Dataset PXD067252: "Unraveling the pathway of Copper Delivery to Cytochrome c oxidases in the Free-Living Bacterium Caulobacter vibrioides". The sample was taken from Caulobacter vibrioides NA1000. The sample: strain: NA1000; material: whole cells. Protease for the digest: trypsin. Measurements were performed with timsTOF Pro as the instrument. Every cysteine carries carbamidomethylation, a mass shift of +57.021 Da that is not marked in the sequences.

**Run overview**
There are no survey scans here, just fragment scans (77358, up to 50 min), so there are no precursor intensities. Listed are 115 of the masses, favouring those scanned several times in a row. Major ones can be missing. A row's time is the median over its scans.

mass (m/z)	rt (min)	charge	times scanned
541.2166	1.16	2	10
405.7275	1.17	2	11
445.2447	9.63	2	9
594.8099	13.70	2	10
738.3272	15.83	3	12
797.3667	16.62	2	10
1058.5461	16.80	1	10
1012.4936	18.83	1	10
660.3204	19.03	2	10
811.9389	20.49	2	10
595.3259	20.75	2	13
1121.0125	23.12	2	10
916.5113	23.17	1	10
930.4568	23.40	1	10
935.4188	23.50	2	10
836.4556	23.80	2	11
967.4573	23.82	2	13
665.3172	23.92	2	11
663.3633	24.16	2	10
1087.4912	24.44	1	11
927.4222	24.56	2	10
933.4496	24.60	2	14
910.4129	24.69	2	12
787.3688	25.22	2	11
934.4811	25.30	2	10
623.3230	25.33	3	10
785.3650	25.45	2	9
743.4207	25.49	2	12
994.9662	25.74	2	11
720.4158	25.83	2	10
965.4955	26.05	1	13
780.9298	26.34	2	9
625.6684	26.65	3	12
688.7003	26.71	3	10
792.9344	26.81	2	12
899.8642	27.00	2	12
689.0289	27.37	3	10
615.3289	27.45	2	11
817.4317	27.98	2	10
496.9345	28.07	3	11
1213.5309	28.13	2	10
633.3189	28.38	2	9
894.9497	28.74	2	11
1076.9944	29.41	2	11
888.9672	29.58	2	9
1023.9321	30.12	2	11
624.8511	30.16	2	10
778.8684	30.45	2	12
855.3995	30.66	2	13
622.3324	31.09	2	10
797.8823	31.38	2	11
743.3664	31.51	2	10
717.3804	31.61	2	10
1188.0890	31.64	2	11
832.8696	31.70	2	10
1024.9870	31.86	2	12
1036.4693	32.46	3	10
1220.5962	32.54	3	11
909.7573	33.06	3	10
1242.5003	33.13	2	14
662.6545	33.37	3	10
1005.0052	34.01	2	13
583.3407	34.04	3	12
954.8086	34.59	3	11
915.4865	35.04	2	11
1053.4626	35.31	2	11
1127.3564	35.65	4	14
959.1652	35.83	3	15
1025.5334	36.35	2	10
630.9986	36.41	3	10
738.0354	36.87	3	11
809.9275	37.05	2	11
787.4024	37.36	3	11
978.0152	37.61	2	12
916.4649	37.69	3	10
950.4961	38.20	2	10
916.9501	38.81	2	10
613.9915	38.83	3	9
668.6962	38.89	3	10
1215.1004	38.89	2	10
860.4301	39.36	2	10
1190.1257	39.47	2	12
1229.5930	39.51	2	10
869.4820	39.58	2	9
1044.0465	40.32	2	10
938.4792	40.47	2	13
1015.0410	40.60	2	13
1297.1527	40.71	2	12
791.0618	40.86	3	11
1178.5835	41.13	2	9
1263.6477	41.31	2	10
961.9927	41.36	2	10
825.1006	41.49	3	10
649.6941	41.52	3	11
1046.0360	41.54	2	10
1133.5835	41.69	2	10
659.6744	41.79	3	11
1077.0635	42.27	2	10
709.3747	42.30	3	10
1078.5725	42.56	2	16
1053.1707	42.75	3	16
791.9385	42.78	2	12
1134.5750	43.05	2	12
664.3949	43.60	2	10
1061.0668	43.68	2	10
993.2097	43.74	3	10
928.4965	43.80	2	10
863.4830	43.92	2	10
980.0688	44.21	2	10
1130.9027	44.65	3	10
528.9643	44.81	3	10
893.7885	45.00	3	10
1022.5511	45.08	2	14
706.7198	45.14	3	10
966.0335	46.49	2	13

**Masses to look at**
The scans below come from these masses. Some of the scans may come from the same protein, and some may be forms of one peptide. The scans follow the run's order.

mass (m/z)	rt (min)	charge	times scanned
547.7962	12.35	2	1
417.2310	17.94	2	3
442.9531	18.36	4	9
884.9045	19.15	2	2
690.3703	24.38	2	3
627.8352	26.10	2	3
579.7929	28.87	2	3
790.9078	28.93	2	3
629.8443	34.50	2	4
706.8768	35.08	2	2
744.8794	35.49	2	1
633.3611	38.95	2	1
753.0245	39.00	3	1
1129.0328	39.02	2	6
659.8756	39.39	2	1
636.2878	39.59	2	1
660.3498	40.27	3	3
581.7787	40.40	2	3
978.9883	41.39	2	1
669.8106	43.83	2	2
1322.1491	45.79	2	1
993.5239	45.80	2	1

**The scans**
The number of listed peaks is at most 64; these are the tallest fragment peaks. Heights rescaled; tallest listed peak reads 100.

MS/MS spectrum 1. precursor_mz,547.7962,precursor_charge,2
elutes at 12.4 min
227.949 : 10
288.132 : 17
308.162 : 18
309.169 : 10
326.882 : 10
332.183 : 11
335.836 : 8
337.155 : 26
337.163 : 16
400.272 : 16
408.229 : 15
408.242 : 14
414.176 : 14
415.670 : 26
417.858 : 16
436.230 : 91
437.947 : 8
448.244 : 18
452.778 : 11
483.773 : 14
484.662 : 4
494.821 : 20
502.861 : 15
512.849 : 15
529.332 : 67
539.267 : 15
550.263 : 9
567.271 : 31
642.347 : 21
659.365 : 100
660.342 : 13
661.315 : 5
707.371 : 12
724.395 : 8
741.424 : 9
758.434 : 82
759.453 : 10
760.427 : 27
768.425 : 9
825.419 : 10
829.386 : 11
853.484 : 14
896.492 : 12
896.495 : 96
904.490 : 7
Labelled peaks: y3 400.272, y6 659.365, y7 758.434, y8++ 448.244, y9++ 483.773, b4 337.163, b5 436.230, b6 567.271, y6-NH3 642.347, a4 309.169
Candidates, best first:
- GAAHVMGAKPR, 99%

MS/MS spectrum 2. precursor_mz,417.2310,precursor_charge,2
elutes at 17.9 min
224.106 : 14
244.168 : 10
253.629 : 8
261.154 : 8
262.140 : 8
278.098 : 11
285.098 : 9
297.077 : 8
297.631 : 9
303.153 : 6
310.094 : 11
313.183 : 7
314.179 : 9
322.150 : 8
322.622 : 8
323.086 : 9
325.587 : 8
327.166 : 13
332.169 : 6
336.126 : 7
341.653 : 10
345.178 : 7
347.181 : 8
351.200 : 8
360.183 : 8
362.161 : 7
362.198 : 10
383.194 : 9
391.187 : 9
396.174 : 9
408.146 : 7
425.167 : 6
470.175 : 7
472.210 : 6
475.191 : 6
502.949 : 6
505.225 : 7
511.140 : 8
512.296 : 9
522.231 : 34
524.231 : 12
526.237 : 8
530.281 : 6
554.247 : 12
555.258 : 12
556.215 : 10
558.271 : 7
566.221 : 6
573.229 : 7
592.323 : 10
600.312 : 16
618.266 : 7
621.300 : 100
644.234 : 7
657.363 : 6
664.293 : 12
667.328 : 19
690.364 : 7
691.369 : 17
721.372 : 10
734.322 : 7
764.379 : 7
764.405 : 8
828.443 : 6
Labelled peaks: y2 261.154, y3 362.198, y4 522.231, y5 621.300, y3-NH3 345.178
Candidates, best first:
- LVVCTNK, 98%

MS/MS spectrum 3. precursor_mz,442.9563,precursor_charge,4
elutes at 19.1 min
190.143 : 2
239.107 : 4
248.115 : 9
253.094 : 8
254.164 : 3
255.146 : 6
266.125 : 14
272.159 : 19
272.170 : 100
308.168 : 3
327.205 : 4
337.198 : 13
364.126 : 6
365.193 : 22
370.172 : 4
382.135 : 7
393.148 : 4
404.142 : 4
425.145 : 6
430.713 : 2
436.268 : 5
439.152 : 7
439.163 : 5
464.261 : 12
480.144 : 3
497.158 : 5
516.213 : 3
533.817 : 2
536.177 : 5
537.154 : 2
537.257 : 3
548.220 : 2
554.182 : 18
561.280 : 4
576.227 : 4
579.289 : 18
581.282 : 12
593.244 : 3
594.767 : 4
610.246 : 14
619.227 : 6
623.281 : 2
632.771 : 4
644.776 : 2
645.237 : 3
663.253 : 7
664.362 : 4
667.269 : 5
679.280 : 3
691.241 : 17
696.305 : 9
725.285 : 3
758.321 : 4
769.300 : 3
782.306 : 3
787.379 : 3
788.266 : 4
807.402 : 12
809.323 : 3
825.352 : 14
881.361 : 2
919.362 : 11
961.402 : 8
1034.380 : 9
Labelled peaks: y2 272.170, y5 581.282, y6 696.305, y7 825.352, b3 266.125, b4 365.193, b5 464.261, b6 579.289, b8 807.402, b10++ 537.257, b11++ 594.767, b12++ 623.281, y2-NH3 255.146, y3-NH3 370.172, y6-NH3 679.280, b3-H2O 248.115, b6-H2O 561.280, a4 337.198, a5 436.268, internal-DH 253.094, internal-AGVV 327.205, internal-DHE-H2O 364.126, internal-DHE 382.135, internal-DGHD 425.145
Candidates, best first:
- HAGVVDLDHEDGHDPR, 99%

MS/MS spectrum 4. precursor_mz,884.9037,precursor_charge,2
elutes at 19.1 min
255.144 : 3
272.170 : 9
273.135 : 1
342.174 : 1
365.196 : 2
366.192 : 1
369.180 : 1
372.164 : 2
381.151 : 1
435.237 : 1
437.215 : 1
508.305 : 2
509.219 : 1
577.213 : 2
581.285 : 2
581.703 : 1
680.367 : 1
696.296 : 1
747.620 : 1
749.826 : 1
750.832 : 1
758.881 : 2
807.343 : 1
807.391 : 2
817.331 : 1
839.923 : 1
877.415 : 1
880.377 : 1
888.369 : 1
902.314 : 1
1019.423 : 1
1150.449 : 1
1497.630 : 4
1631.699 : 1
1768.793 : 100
The same neutral mass as scan 3, in a different charge state and at about the same time. Shared peaks include that scan's b4, b8, y2, y5 and y6.
Labelled peaks: y2 272.170, y5 581.285, y6 696.296, b4 365.196, b8 807.391, b14 1497.630, y2-NH3 255.144, y3-H2O 369.180, y7-H2O 807.343, precursor 1768.793
Candidates, best first:
- HAGVVDLDHEDGHDPR, 90%

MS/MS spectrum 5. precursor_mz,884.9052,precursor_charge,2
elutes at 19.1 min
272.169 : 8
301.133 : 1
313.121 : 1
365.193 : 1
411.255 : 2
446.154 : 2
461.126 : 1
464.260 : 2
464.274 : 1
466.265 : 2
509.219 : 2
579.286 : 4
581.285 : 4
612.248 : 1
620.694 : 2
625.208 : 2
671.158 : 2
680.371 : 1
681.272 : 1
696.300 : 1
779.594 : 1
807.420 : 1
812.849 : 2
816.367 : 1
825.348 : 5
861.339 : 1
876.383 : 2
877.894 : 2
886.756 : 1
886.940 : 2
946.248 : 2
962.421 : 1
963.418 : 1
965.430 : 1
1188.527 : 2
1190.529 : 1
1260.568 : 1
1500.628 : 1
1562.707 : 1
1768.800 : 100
Same neutral mass as scan 3, at another charge and at about the same time. Shared peaks include scan 3's b4, b5, b6, y2, y5, y6 and y7.
Labelled peaks: y2 272.169, y5 581.285, y6 696.300, y7 825.348, y8 962.421, y10 1190.529, y15++ 816.367, b4 365.193, b5 464.260, b6 579.286, b11 1188.527, precursor-NH3++ 876.383, precursor 1768.800, y8 M+1 963.418
Candidates, best first:
- HAGVVDLDHEDGHDPR, 99%

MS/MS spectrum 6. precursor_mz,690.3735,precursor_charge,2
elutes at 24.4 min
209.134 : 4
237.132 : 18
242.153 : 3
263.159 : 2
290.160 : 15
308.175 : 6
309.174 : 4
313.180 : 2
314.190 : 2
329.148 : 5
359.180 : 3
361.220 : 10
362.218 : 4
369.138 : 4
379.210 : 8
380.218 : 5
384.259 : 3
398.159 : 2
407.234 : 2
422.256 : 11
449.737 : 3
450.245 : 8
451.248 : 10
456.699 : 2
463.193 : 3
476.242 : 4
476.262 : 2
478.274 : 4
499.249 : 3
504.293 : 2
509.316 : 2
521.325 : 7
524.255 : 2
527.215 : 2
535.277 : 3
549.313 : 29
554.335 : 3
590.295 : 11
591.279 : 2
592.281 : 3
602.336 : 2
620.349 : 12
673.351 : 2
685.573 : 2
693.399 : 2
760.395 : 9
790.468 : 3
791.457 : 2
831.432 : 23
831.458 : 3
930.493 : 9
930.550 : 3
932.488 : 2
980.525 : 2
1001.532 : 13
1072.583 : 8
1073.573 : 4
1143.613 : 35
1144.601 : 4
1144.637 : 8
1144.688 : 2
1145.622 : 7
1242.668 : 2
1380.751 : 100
Labelled peaks: y3 361.220, y4 476.242, y6 590.295, y8 760.395, y9 831.432, y10 930.493, y11 1001.532, y12 1072.583, y13 1143.613, y14 1242.668, b2 237.132, b3 308.175, b4 379.210, b5 450.245, b6 549.313, b7 620.349, b9 790.468, b3-H2O 290.160, b7-H2O 602.336, internal-VGGD 329.148
Candidates, best first:
- HVAAAVAAVGGDVSR, 99%

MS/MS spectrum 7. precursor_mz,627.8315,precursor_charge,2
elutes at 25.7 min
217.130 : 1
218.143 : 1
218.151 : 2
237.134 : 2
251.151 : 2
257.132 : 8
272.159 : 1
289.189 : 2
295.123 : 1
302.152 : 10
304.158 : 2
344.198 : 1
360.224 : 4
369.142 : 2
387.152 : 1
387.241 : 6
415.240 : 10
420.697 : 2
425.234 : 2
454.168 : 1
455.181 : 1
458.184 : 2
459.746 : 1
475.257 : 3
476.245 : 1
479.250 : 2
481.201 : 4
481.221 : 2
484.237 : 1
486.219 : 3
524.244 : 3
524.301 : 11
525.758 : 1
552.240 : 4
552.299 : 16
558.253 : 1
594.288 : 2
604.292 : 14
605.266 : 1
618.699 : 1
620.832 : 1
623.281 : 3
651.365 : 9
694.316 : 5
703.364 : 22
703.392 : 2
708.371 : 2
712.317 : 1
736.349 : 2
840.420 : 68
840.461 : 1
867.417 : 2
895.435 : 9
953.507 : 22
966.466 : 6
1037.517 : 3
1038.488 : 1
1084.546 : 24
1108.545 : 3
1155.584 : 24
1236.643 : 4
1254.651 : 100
Labelled peaks: y2 218.151, y3 289.189, y4 360.224, y5 475.257, y6 604.292, y7 703.364, y8 840.420, y9 953.507, y10 1084.546, y11 1155.584, b3 302.152, b4 415.240, b5 552.299, b6 651.365, b8 895.435, b9 966.466, b10 1037.517, b11 1108.545, y3-NH3 272.159, a4 387.241, a5 524.301, precursor 1254.651, internal-HV 237.134, internal-IH 251.151, internal-EDAA 387.152, internal-HVED 481.201
Candidates, best first:
- VAMIHVEDAAAK, 99%

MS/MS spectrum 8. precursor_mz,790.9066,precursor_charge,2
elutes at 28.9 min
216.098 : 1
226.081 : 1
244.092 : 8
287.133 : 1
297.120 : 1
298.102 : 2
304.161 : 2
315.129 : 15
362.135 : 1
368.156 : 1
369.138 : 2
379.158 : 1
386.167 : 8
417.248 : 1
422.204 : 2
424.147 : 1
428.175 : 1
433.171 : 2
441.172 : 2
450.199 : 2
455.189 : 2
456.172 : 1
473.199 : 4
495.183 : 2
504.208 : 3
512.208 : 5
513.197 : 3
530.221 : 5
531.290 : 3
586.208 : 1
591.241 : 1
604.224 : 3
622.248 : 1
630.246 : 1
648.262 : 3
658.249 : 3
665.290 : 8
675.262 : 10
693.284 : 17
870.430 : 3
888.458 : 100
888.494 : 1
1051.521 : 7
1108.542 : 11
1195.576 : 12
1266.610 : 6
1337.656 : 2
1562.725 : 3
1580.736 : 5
Labelled peaks: -
Candidates, best first: unknown
Seems to contain ions of: NEAASGYPPYNIER, 2+, precursor 790.87. Ions: b2 244.092, y2 304.161, b3 315.129, b4 386.167, y3 417.248, b5 473.199, b6 530.221, y4 531.290, b7 693.284, y7 888.458, y8 1051.521, y9 1108.542, y10 1195.576, y11 1266.610, y12 1337.656

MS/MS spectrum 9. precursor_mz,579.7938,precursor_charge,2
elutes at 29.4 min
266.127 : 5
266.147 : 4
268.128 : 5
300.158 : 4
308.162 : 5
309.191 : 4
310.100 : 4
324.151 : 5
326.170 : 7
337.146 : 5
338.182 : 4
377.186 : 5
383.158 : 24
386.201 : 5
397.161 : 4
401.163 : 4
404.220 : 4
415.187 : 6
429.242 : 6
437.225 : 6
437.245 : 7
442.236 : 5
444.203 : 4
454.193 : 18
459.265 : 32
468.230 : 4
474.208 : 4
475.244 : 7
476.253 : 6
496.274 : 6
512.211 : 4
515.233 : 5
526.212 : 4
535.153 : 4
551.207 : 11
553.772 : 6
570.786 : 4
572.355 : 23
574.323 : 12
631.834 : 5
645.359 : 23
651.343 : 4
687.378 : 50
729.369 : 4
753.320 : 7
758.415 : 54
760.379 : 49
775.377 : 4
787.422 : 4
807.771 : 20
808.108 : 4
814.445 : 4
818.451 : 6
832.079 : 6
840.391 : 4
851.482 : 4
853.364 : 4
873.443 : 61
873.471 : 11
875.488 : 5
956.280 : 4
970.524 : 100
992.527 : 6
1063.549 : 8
Labelled peaks: -
Candidates, best first: unidentified

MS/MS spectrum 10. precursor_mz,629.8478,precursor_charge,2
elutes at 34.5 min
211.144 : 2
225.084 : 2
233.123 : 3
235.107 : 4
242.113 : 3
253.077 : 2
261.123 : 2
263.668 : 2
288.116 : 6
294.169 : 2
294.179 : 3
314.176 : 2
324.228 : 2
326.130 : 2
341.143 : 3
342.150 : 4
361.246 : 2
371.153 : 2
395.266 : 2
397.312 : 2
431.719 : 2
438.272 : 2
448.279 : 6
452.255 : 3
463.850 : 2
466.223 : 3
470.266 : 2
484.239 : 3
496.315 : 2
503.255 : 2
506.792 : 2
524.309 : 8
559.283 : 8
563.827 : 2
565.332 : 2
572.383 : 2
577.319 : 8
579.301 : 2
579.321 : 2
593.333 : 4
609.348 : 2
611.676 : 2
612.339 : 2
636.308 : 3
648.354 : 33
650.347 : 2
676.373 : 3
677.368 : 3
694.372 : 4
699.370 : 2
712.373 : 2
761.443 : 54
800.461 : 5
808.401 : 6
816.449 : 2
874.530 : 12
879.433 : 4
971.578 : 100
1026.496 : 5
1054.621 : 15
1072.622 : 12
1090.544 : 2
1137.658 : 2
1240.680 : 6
Labelled peaks: y3 361.246, y4 448.279, y5 577.319, y6 648.354, y7 761.443, y8 874.530, y9 971.578, y10 1072.622, b3 288.116, y10-H2O 1054.621, y11-NH3++ 563.827, b6-H2O 593.333, internal-PI 211.144, internal-PII 324.228, internal-PIIA 395.266, internal-PIIAE 524.309
Candidates, best first:
- DATPIIAESTLK, 99%

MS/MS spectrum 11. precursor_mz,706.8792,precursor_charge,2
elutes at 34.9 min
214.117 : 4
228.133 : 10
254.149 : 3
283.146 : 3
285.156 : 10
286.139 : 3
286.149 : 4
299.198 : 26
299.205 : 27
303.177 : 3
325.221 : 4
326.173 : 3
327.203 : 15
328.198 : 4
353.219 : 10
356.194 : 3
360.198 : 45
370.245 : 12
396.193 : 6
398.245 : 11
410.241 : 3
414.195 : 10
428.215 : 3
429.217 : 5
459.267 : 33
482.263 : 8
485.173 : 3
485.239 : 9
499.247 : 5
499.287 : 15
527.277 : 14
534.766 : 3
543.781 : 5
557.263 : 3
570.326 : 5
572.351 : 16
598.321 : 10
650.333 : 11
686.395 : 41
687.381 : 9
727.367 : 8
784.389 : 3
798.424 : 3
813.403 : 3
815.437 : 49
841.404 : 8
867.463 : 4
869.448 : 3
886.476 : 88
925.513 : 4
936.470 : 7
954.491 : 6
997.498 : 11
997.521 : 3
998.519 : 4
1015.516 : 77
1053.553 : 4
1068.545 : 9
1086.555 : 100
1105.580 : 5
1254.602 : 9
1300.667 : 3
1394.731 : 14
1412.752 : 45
Labelled peaks: y3 303.177, y4 360.198, y5 459.267, y6 572.351, y7 686.395, y8 815.437, y9 886.476, y10 1015.516, y11 1086.555, y11++ 543.781, y14++ 650.333, b3 228.133, b4 327.203, b6 527.277, b7 598.321, b8 727.367, b9 841.404, b10 954.491, b11 1053.553, y3-NH3 286.149, y9-NH3 869.448, y10-H2O 997.498, y11-H2O 1068.545, b10-H2O 936.470, a6 499.287, a7 570.326, precursor 1412.752, internal-GGV 214.117, internal-GGVA 285.156, internal-AENL 428.215
Candidates, best first:
- LGGVAEAENLVGGAR, 99%

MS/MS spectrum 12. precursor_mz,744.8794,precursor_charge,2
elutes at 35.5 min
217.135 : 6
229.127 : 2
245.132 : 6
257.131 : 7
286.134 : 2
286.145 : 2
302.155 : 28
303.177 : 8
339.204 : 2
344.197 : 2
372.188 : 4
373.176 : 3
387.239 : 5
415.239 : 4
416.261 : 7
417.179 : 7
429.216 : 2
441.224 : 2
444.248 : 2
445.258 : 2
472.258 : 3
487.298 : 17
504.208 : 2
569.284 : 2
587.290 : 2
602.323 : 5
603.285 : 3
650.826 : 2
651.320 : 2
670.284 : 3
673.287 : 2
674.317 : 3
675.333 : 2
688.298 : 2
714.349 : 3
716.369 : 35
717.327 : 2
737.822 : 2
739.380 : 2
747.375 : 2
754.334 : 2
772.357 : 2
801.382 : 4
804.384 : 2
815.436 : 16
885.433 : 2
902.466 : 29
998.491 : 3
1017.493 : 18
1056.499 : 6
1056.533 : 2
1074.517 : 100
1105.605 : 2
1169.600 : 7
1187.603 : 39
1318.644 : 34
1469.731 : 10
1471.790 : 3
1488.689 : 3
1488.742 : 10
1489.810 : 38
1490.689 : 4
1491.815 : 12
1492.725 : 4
Labelled peaks: y3 303.177, y4 416.261, y5 487.298, y6 602.323, y7 716.369, y8 815.436, y9 902.466, y10 1017.493, y11 1074.517, y12 1187.603, y13 1318.644, b3 302.155, b4 415.239, b5 472.258, b6 587.290, b7 674.317, y2-NH3 229.127, y9-NH3 885.433, y11-H2O 1056.499, y12-H2O 1169.600, y13-H2O++ 650.826, a4 387.239, precursor 1488.742, internal-MI-CO 217.135, internal-MI 245.132, internal-MIGD 417.179
Candidates, best first:
- AVMIGDSVNDALGAR, 99%

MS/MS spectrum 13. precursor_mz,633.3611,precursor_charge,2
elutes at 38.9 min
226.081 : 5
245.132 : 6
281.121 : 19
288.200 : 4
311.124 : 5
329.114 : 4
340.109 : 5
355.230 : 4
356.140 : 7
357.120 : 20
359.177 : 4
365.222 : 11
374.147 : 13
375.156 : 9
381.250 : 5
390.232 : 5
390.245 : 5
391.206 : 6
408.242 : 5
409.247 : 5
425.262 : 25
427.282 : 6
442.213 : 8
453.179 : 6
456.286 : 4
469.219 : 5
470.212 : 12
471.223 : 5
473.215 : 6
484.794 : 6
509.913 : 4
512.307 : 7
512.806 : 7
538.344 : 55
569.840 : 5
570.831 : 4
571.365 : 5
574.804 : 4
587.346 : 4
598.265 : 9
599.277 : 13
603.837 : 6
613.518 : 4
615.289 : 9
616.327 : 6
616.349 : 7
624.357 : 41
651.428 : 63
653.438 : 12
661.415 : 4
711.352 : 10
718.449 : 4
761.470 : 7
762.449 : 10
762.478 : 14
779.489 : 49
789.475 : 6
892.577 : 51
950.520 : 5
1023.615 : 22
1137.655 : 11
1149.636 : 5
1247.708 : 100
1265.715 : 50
Labelled peaks: y2 288.200, y3 425.262, y4 538.344, y5 651.428, y6 779.489, y6++ 390.245, y7 892.577, y8 1023.615, y8++ 512.307, y9 1137.655, b3 374.147, b5 615.289, y3-NH3 408.242, y6-NH3 762.449, b2-NH3 226.081, b3-H2O 356.140, b3-NH3 357.120, b4-H2O 469.219, b4-NH3 470.212, b5-NH3 598.265, b6-NH3 711.352, precursor-H2O++ 624.357, precursor 1265.715, internal-ML 245.132, internal-LQL 355.230, y8++ M+1 512.806
Candidates, best first:
- QNMLQLIHLR, 99%

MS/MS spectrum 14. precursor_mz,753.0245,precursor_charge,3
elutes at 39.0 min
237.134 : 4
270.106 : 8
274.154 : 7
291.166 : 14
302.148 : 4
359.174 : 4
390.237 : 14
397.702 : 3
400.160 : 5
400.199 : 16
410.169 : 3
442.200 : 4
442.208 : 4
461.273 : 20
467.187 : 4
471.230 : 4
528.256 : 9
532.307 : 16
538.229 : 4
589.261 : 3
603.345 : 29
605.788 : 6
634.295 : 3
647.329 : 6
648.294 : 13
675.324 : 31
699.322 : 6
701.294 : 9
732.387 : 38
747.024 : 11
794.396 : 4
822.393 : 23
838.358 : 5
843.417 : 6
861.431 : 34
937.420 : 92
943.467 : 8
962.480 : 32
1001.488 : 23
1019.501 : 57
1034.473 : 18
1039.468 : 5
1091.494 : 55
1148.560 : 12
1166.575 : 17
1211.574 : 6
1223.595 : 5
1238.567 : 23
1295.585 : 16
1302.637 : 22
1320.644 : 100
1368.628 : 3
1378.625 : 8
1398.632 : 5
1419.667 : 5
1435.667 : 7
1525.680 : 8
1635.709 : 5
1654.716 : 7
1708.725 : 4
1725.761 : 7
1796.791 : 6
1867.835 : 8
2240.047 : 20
Labelled peaks: y3 291.166, y4 390.237, y5 461.273, y6 532.307, y7 603.345, y8 732.387, y9 861.431, y10 962.480, y11 1019.501, y12 1166.575, y13 1223.595, y14 1320.644, y15 1435.667, b2 237.134, b3 400.199, b4 471.230, b5 528.256, b6 675.324, b7 822.393, b8 937.420, b9 1034.473, b10 1091.494, b11 1238.567, b12 1295.585, b12++ 648.294, b14 1525.680, b15 1654.716, b16 1725.761, b17 1796.791, b18 1867.835, y9-H2O 843.417, y11-H2O 1001.488, y12-H2O 1148.560, y14-H2O 1302.637, b13-H2O 1378.625, a6 647.329, a7 794.396, precursor-H2O+++ 747.024, internal-DPG 270.106, internal-PGF 302.148, internal-PGFG 359.174, internal-FFD 410.169, internal-PGFGTE 589.261
Candidates, best first:
- VHYAGFFDPGFGTEEAAAVGSK, 99%

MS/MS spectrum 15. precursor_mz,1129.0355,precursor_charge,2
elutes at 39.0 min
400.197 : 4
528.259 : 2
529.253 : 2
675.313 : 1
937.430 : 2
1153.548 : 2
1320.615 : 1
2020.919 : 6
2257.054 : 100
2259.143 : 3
The same neutral mass as scan 14, in a different charge state and at about the same time. Recurring here: scan 14's b3, b5, b6 and b8.
Labelled peaks: y20 2020.919, b3 400.197, b5 528.259, b6 675.313, b8 937.430, precursor 2257.054
Candidates, best first:
- VHYAGFFDPGFGTEEAAAVGSK, 60%

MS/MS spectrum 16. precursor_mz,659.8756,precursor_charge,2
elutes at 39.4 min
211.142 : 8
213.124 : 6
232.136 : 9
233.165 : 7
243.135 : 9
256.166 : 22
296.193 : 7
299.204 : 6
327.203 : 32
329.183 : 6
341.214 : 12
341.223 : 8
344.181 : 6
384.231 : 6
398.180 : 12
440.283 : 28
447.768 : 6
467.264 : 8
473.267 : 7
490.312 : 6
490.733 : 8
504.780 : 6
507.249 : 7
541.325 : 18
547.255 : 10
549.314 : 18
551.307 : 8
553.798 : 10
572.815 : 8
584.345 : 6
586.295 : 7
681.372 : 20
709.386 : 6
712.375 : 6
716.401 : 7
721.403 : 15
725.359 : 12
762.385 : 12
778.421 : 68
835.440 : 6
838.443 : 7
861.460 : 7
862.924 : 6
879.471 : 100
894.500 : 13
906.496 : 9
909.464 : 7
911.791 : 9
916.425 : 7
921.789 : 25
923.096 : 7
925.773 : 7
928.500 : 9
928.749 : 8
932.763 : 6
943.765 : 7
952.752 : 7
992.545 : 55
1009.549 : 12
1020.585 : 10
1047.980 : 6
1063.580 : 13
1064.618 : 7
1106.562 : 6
Labelled peaks: y5 549.314, y7 721.403, y8 778.421, y9 879.471, y10 992.545, y11 1063.580, b3 256.166, b4 327.203, b5 440.283, b6 541.325, y9-H2O 861.460
Candidates, best first:
- GVVAITGATGFLGR, 90%

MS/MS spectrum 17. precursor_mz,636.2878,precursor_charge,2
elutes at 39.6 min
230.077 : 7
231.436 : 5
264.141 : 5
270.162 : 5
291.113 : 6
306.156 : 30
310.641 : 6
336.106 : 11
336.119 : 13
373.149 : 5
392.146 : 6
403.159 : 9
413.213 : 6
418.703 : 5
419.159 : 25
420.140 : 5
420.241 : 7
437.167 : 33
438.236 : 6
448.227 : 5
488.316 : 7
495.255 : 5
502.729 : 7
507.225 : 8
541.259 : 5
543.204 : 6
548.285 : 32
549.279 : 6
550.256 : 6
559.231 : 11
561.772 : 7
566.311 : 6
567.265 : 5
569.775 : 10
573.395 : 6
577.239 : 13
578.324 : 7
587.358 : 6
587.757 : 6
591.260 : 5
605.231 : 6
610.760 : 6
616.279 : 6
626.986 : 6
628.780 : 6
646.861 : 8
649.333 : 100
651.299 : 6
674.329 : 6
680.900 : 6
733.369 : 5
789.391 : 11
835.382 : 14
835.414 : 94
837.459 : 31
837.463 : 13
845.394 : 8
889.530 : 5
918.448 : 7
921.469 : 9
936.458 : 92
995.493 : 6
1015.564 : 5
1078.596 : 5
Labelled peaks: y2 306.156, y4 548.285, y5 649.333, y6 835.414, y7 936.458, b3 336.119, b4 437.167, y7-H2O 918.448, y8-H2O++ 541.259, y9-H2O++ 569.775, b4-H2O 419.159, b5-H2O 605.231
Candidates, best first:
- DGYTWTEIMR, 99%

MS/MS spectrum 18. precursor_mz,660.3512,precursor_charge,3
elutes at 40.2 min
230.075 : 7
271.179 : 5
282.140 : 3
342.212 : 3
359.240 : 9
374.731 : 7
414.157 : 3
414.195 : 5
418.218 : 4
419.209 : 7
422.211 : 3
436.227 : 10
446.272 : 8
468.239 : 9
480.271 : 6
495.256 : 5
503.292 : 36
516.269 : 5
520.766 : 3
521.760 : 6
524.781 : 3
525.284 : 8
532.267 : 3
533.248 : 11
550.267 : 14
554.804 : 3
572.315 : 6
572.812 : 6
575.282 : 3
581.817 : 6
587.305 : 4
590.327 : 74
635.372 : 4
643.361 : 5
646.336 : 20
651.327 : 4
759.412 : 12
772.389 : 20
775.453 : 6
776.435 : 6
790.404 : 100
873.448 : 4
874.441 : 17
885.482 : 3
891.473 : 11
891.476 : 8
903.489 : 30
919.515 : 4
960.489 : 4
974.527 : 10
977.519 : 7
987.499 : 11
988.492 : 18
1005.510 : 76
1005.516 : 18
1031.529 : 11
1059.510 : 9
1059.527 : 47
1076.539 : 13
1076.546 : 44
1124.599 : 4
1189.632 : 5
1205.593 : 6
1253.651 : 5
Labelled peaks: y3 359.240, y4 446.272, y5 503.292, y6 590.327, y8 790.404, y9 903.489, y10 974.527, b4 436.227, b5 550.267, b7 776.435, b8 891.473, b9 1005.510, b10 1076.546, b11 1189.632, y3-NH3 342.212, y6-H2O 572.315, y8-H2O 772.389, y9-H2O 885.482, b4-H2O 418.218, b5-H2O 532.267, b5-NH3 533.248, b6-NH3 646.336, b7-NH3 759.412, b8-NH3 874.441, b9-H2O 987.499, b9-NH3 988.492, b10-NH3 1059.527, b12-NH3++ 651.327, a3 271.179, a9 977.519, internal-DN 230.075, internal-LDNA 414.195, internal-GIHN 422.211
Candidates, best first:
- QGIHNILDNALEASGSALR, 99%

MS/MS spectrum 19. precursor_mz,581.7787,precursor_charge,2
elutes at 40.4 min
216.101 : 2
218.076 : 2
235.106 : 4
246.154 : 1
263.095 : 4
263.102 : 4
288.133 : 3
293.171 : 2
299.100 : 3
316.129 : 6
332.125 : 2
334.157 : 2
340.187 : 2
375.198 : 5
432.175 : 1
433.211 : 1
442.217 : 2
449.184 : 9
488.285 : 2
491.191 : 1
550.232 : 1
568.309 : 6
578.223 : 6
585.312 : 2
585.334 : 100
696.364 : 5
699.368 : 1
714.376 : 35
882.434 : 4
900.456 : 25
Labelled peaks: y2 246.154, y3 375.198, y4 488.285, y5 585.334, y5++ 293.171, y6 714.376, y7 900.456, b2 263.102, b3 449.184, b4 578.223, y5-NH3 568.309, y6-H2O 696.364, y7-NH3++ 442.217, a2 235.106, a4 550.232, internal-WE-CO 288.133, internal-WE 316.129, internal-FW 334.157, internal-EPL 340.187
Candidates, best first:
- DFWEPLEAR, 99%

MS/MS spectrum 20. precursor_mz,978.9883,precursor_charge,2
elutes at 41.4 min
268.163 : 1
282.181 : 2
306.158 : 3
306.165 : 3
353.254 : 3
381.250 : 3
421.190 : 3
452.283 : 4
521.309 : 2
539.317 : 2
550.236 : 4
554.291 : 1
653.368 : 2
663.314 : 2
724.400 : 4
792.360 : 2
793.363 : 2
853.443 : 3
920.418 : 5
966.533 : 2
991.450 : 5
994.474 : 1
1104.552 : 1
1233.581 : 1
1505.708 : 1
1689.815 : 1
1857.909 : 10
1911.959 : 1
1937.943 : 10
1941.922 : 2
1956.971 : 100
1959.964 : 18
Labelled peaks: y2 306.158, y3 421.190, y4 550.236, y5 663.314, y6 792.360, y7 920.418, y8 991.450, y9 1104.552, y10 1233.581, y13 1505.708, y15 1689.815, y17 1857.909, b3 268.163, b4 381.250, b5 452.283, b6 539.317, b7 653.368, b8 724.400, b9 853.443, b10 966.533, b6-H2O 521.309, a4 353.254, precursor 1956.971, internal-PAI 282.181, internal-PAIASN 554.291, y6 M+1 793.363
Candidates, best first:
- VPAIASNAELAQELEDMR, 99%

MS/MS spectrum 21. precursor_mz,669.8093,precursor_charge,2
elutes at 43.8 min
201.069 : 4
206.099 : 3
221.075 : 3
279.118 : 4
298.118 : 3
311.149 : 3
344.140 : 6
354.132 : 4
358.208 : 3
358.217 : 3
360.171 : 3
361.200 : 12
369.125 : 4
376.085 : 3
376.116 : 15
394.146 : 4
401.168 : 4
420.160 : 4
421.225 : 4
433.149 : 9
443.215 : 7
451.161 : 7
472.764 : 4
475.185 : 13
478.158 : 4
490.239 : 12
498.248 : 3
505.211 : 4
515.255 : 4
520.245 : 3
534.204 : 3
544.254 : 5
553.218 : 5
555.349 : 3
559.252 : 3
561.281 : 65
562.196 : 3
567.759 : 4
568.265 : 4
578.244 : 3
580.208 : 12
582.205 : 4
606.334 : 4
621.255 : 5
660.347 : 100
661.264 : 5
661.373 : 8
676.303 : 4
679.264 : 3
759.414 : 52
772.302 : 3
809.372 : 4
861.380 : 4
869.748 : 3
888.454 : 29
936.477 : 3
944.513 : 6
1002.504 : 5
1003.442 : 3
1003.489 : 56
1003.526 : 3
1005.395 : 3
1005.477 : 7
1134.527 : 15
Labelled peaks: y2 361.200, y3 490.239, y4 561.281, y5 660.347, y6 759.414, y7 888.454, y8 1003.489, y9 1134.527, y9++ 567.759, b4 451.161, b5 580.208, b6 679.264, y4-NH3 544.254, y9-NH3++ 559.252, b4-H2O 433.149, b5-H2O 562.196, b6-H2O 661.264, internal-FM 279.118, internal-MDE 376.116, internal-FMD 394.146, internal-DEVV 443.215, internal-MDEV 475.185, y9++ M+1 568.265
Candidates, best first:
- GFMDEVVAEWR, 99%

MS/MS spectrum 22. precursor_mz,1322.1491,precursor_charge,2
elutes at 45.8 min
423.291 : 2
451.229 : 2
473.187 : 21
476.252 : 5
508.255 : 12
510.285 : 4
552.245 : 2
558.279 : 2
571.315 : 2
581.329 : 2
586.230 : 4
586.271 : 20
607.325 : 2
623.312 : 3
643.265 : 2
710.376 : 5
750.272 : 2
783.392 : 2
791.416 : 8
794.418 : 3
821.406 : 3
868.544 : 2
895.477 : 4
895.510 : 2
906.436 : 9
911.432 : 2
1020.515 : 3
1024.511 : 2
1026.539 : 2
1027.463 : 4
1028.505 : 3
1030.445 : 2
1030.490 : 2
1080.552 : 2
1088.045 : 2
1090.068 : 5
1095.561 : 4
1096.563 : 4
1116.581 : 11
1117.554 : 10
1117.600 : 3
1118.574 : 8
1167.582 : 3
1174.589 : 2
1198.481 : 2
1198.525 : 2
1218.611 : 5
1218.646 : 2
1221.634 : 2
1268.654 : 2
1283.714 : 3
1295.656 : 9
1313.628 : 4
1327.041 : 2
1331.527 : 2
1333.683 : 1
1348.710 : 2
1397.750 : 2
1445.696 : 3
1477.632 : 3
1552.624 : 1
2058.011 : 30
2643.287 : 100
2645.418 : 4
Labelled peaks: y3 451.229, y4 508.255, y5 607.325, y7 791.416, y8 906.436, y10 1116.581, y19 2058.011, b4 473.187, b5 586.271, b8 895.477, b9 1024.511, b10 1095.561, b12 1295.656, y19-H2O++ 1020.515, a5 558.279, precursor-NH3++ 1313.628, precursor 2643.287, internal-PVLEAA 581.329, b10 M+1 1096.563
Candidates, best first:
- DDIEIPVLEAAEMTPIDPSVGEFR, 99%

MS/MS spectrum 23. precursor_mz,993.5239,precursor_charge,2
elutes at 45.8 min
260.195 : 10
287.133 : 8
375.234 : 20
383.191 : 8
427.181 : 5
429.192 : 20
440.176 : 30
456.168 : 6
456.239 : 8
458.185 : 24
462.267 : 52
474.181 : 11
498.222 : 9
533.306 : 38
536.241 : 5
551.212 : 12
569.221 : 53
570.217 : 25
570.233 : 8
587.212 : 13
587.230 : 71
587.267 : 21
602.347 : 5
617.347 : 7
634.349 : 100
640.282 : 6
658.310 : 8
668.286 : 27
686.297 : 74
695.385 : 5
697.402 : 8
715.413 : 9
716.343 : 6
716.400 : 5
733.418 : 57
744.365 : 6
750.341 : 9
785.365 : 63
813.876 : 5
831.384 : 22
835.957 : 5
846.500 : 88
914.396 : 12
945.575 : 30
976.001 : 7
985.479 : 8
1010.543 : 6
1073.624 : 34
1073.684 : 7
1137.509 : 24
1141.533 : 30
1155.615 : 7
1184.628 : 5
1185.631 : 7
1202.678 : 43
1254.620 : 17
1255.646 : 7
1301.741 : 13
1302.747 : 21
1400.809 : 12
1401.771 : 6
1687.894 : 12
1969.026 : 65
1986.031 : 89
Labelled peaks: y2 260.195, y12 1302.747, b4 429.192, b6 587.267, b8 831.384, b10 985.479, b5-H2O 498.222, precursor 1986.031
Candidates, best first:
- IADESAPFPGVVEVLSDLK, 90%

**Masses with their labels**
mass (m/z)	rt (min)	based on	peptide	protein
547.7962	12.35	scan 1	GAAHVMGAKPR	cerR
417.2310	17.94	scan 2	LVVCTNK	gph
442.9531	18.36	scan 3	HAGVVDLDHEDGHDPR	2'-deoxycytidine 5'-triphosphate deaminase (A0A0H3C8S3)
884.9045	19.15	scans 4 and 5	HAGVVDLDHEDGHDPR	2'-deoxycytidine 5'-triphosphate deaminase (A0A0H3C8S3)
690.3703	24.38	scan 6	HVAAAVAAVGGDVSR	gph
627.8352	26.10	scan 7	VAMIHVEDAAAK	cerR
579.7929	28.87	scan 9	unassigned	-
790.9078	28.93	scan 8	unassigned	-
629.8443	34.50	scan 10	DATPIIAESTLK	histidine kinase (A0A0H3C988)
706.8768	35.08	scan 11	LGGVAEAENLVGGAR	histidine kinase (A0A0H3C988)
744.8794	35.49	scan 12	AVMIGDSVNDALGAR	gph
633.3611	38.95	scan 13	QNMLQLIHLR	histidine kinase (A0A0H3C988)
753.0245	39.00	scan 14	VHYAGFFDPGFGTEEAAAVGSK	2'-deoxycytidine 5'-triphosphate deaminase (A0A0H3C8S3)
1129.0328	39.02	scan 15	VHYAGFFDPGFGTEEAAAVGSK (uncertain)	2'-deoxycytidine 5'-triphosphate deaminase (A0A0H3C8S3), if the peptide is right
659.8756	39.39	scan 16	GVVAITGATGFLGR	cerR
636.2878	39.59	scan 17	DGYTWTEIMR	cerR
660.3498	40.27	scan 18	QGIHNILDNALEASGSALR	histidine kinase (A0A0H3C988)
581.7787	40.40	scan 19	DFWEPLEAR	2'-deoxycytidine 5'-triphosphate deaminase (A0A0H3C8S3)
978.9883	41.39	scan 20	VPAIASNAELAQELEDMR	histidine kinase (A0A0H3C988)
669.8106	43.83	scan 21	GFMDEVVAEWR	histidine kinase (A0A0H3C988)
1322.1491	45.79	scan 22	DDIEIPVLEAAEMTPIDPSVGEFR	2'-deoxycytidine 5'-triphosphate deaminase (A0A0H3C8S3)
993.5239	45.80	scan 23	IADESAPFPGVVEVLSDLK	gph

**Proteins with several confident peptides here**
- Scans 1, 7, 16 and 17: 4 peptides of Ceramide reductase (cerR, A0A0H3C8X7). These scans cover residues 7-20, 183-194 and 215-235 of its 317 residues.
- Scans 2, 6, 12 and 23: 4 peptides of Phosphoglycolate phosphatase (gph, Q9A5Z2). These scans cover residues 91-109, 115-121 and 157-186 of its 237 residues.
- Scans 3, 4, 5, 14, 19 and 22: 4 peptides of 2'-deoxycytidine 5'-triphosphate deaminase (CCNA_02320, A0A0H3C8S3). These scans cover residues 196-220 and 238-283 of its 341 residues. Scan 15 may belong here too.
- Scans 10, 11, 13, 18, 20 and 21: 6 peptides of histidine kinase (CCNA_01846, A0A0H3C988). These scans cover residues 35-44, 257-274, 306-316, 332-362 and 418-432 of its 448 residues.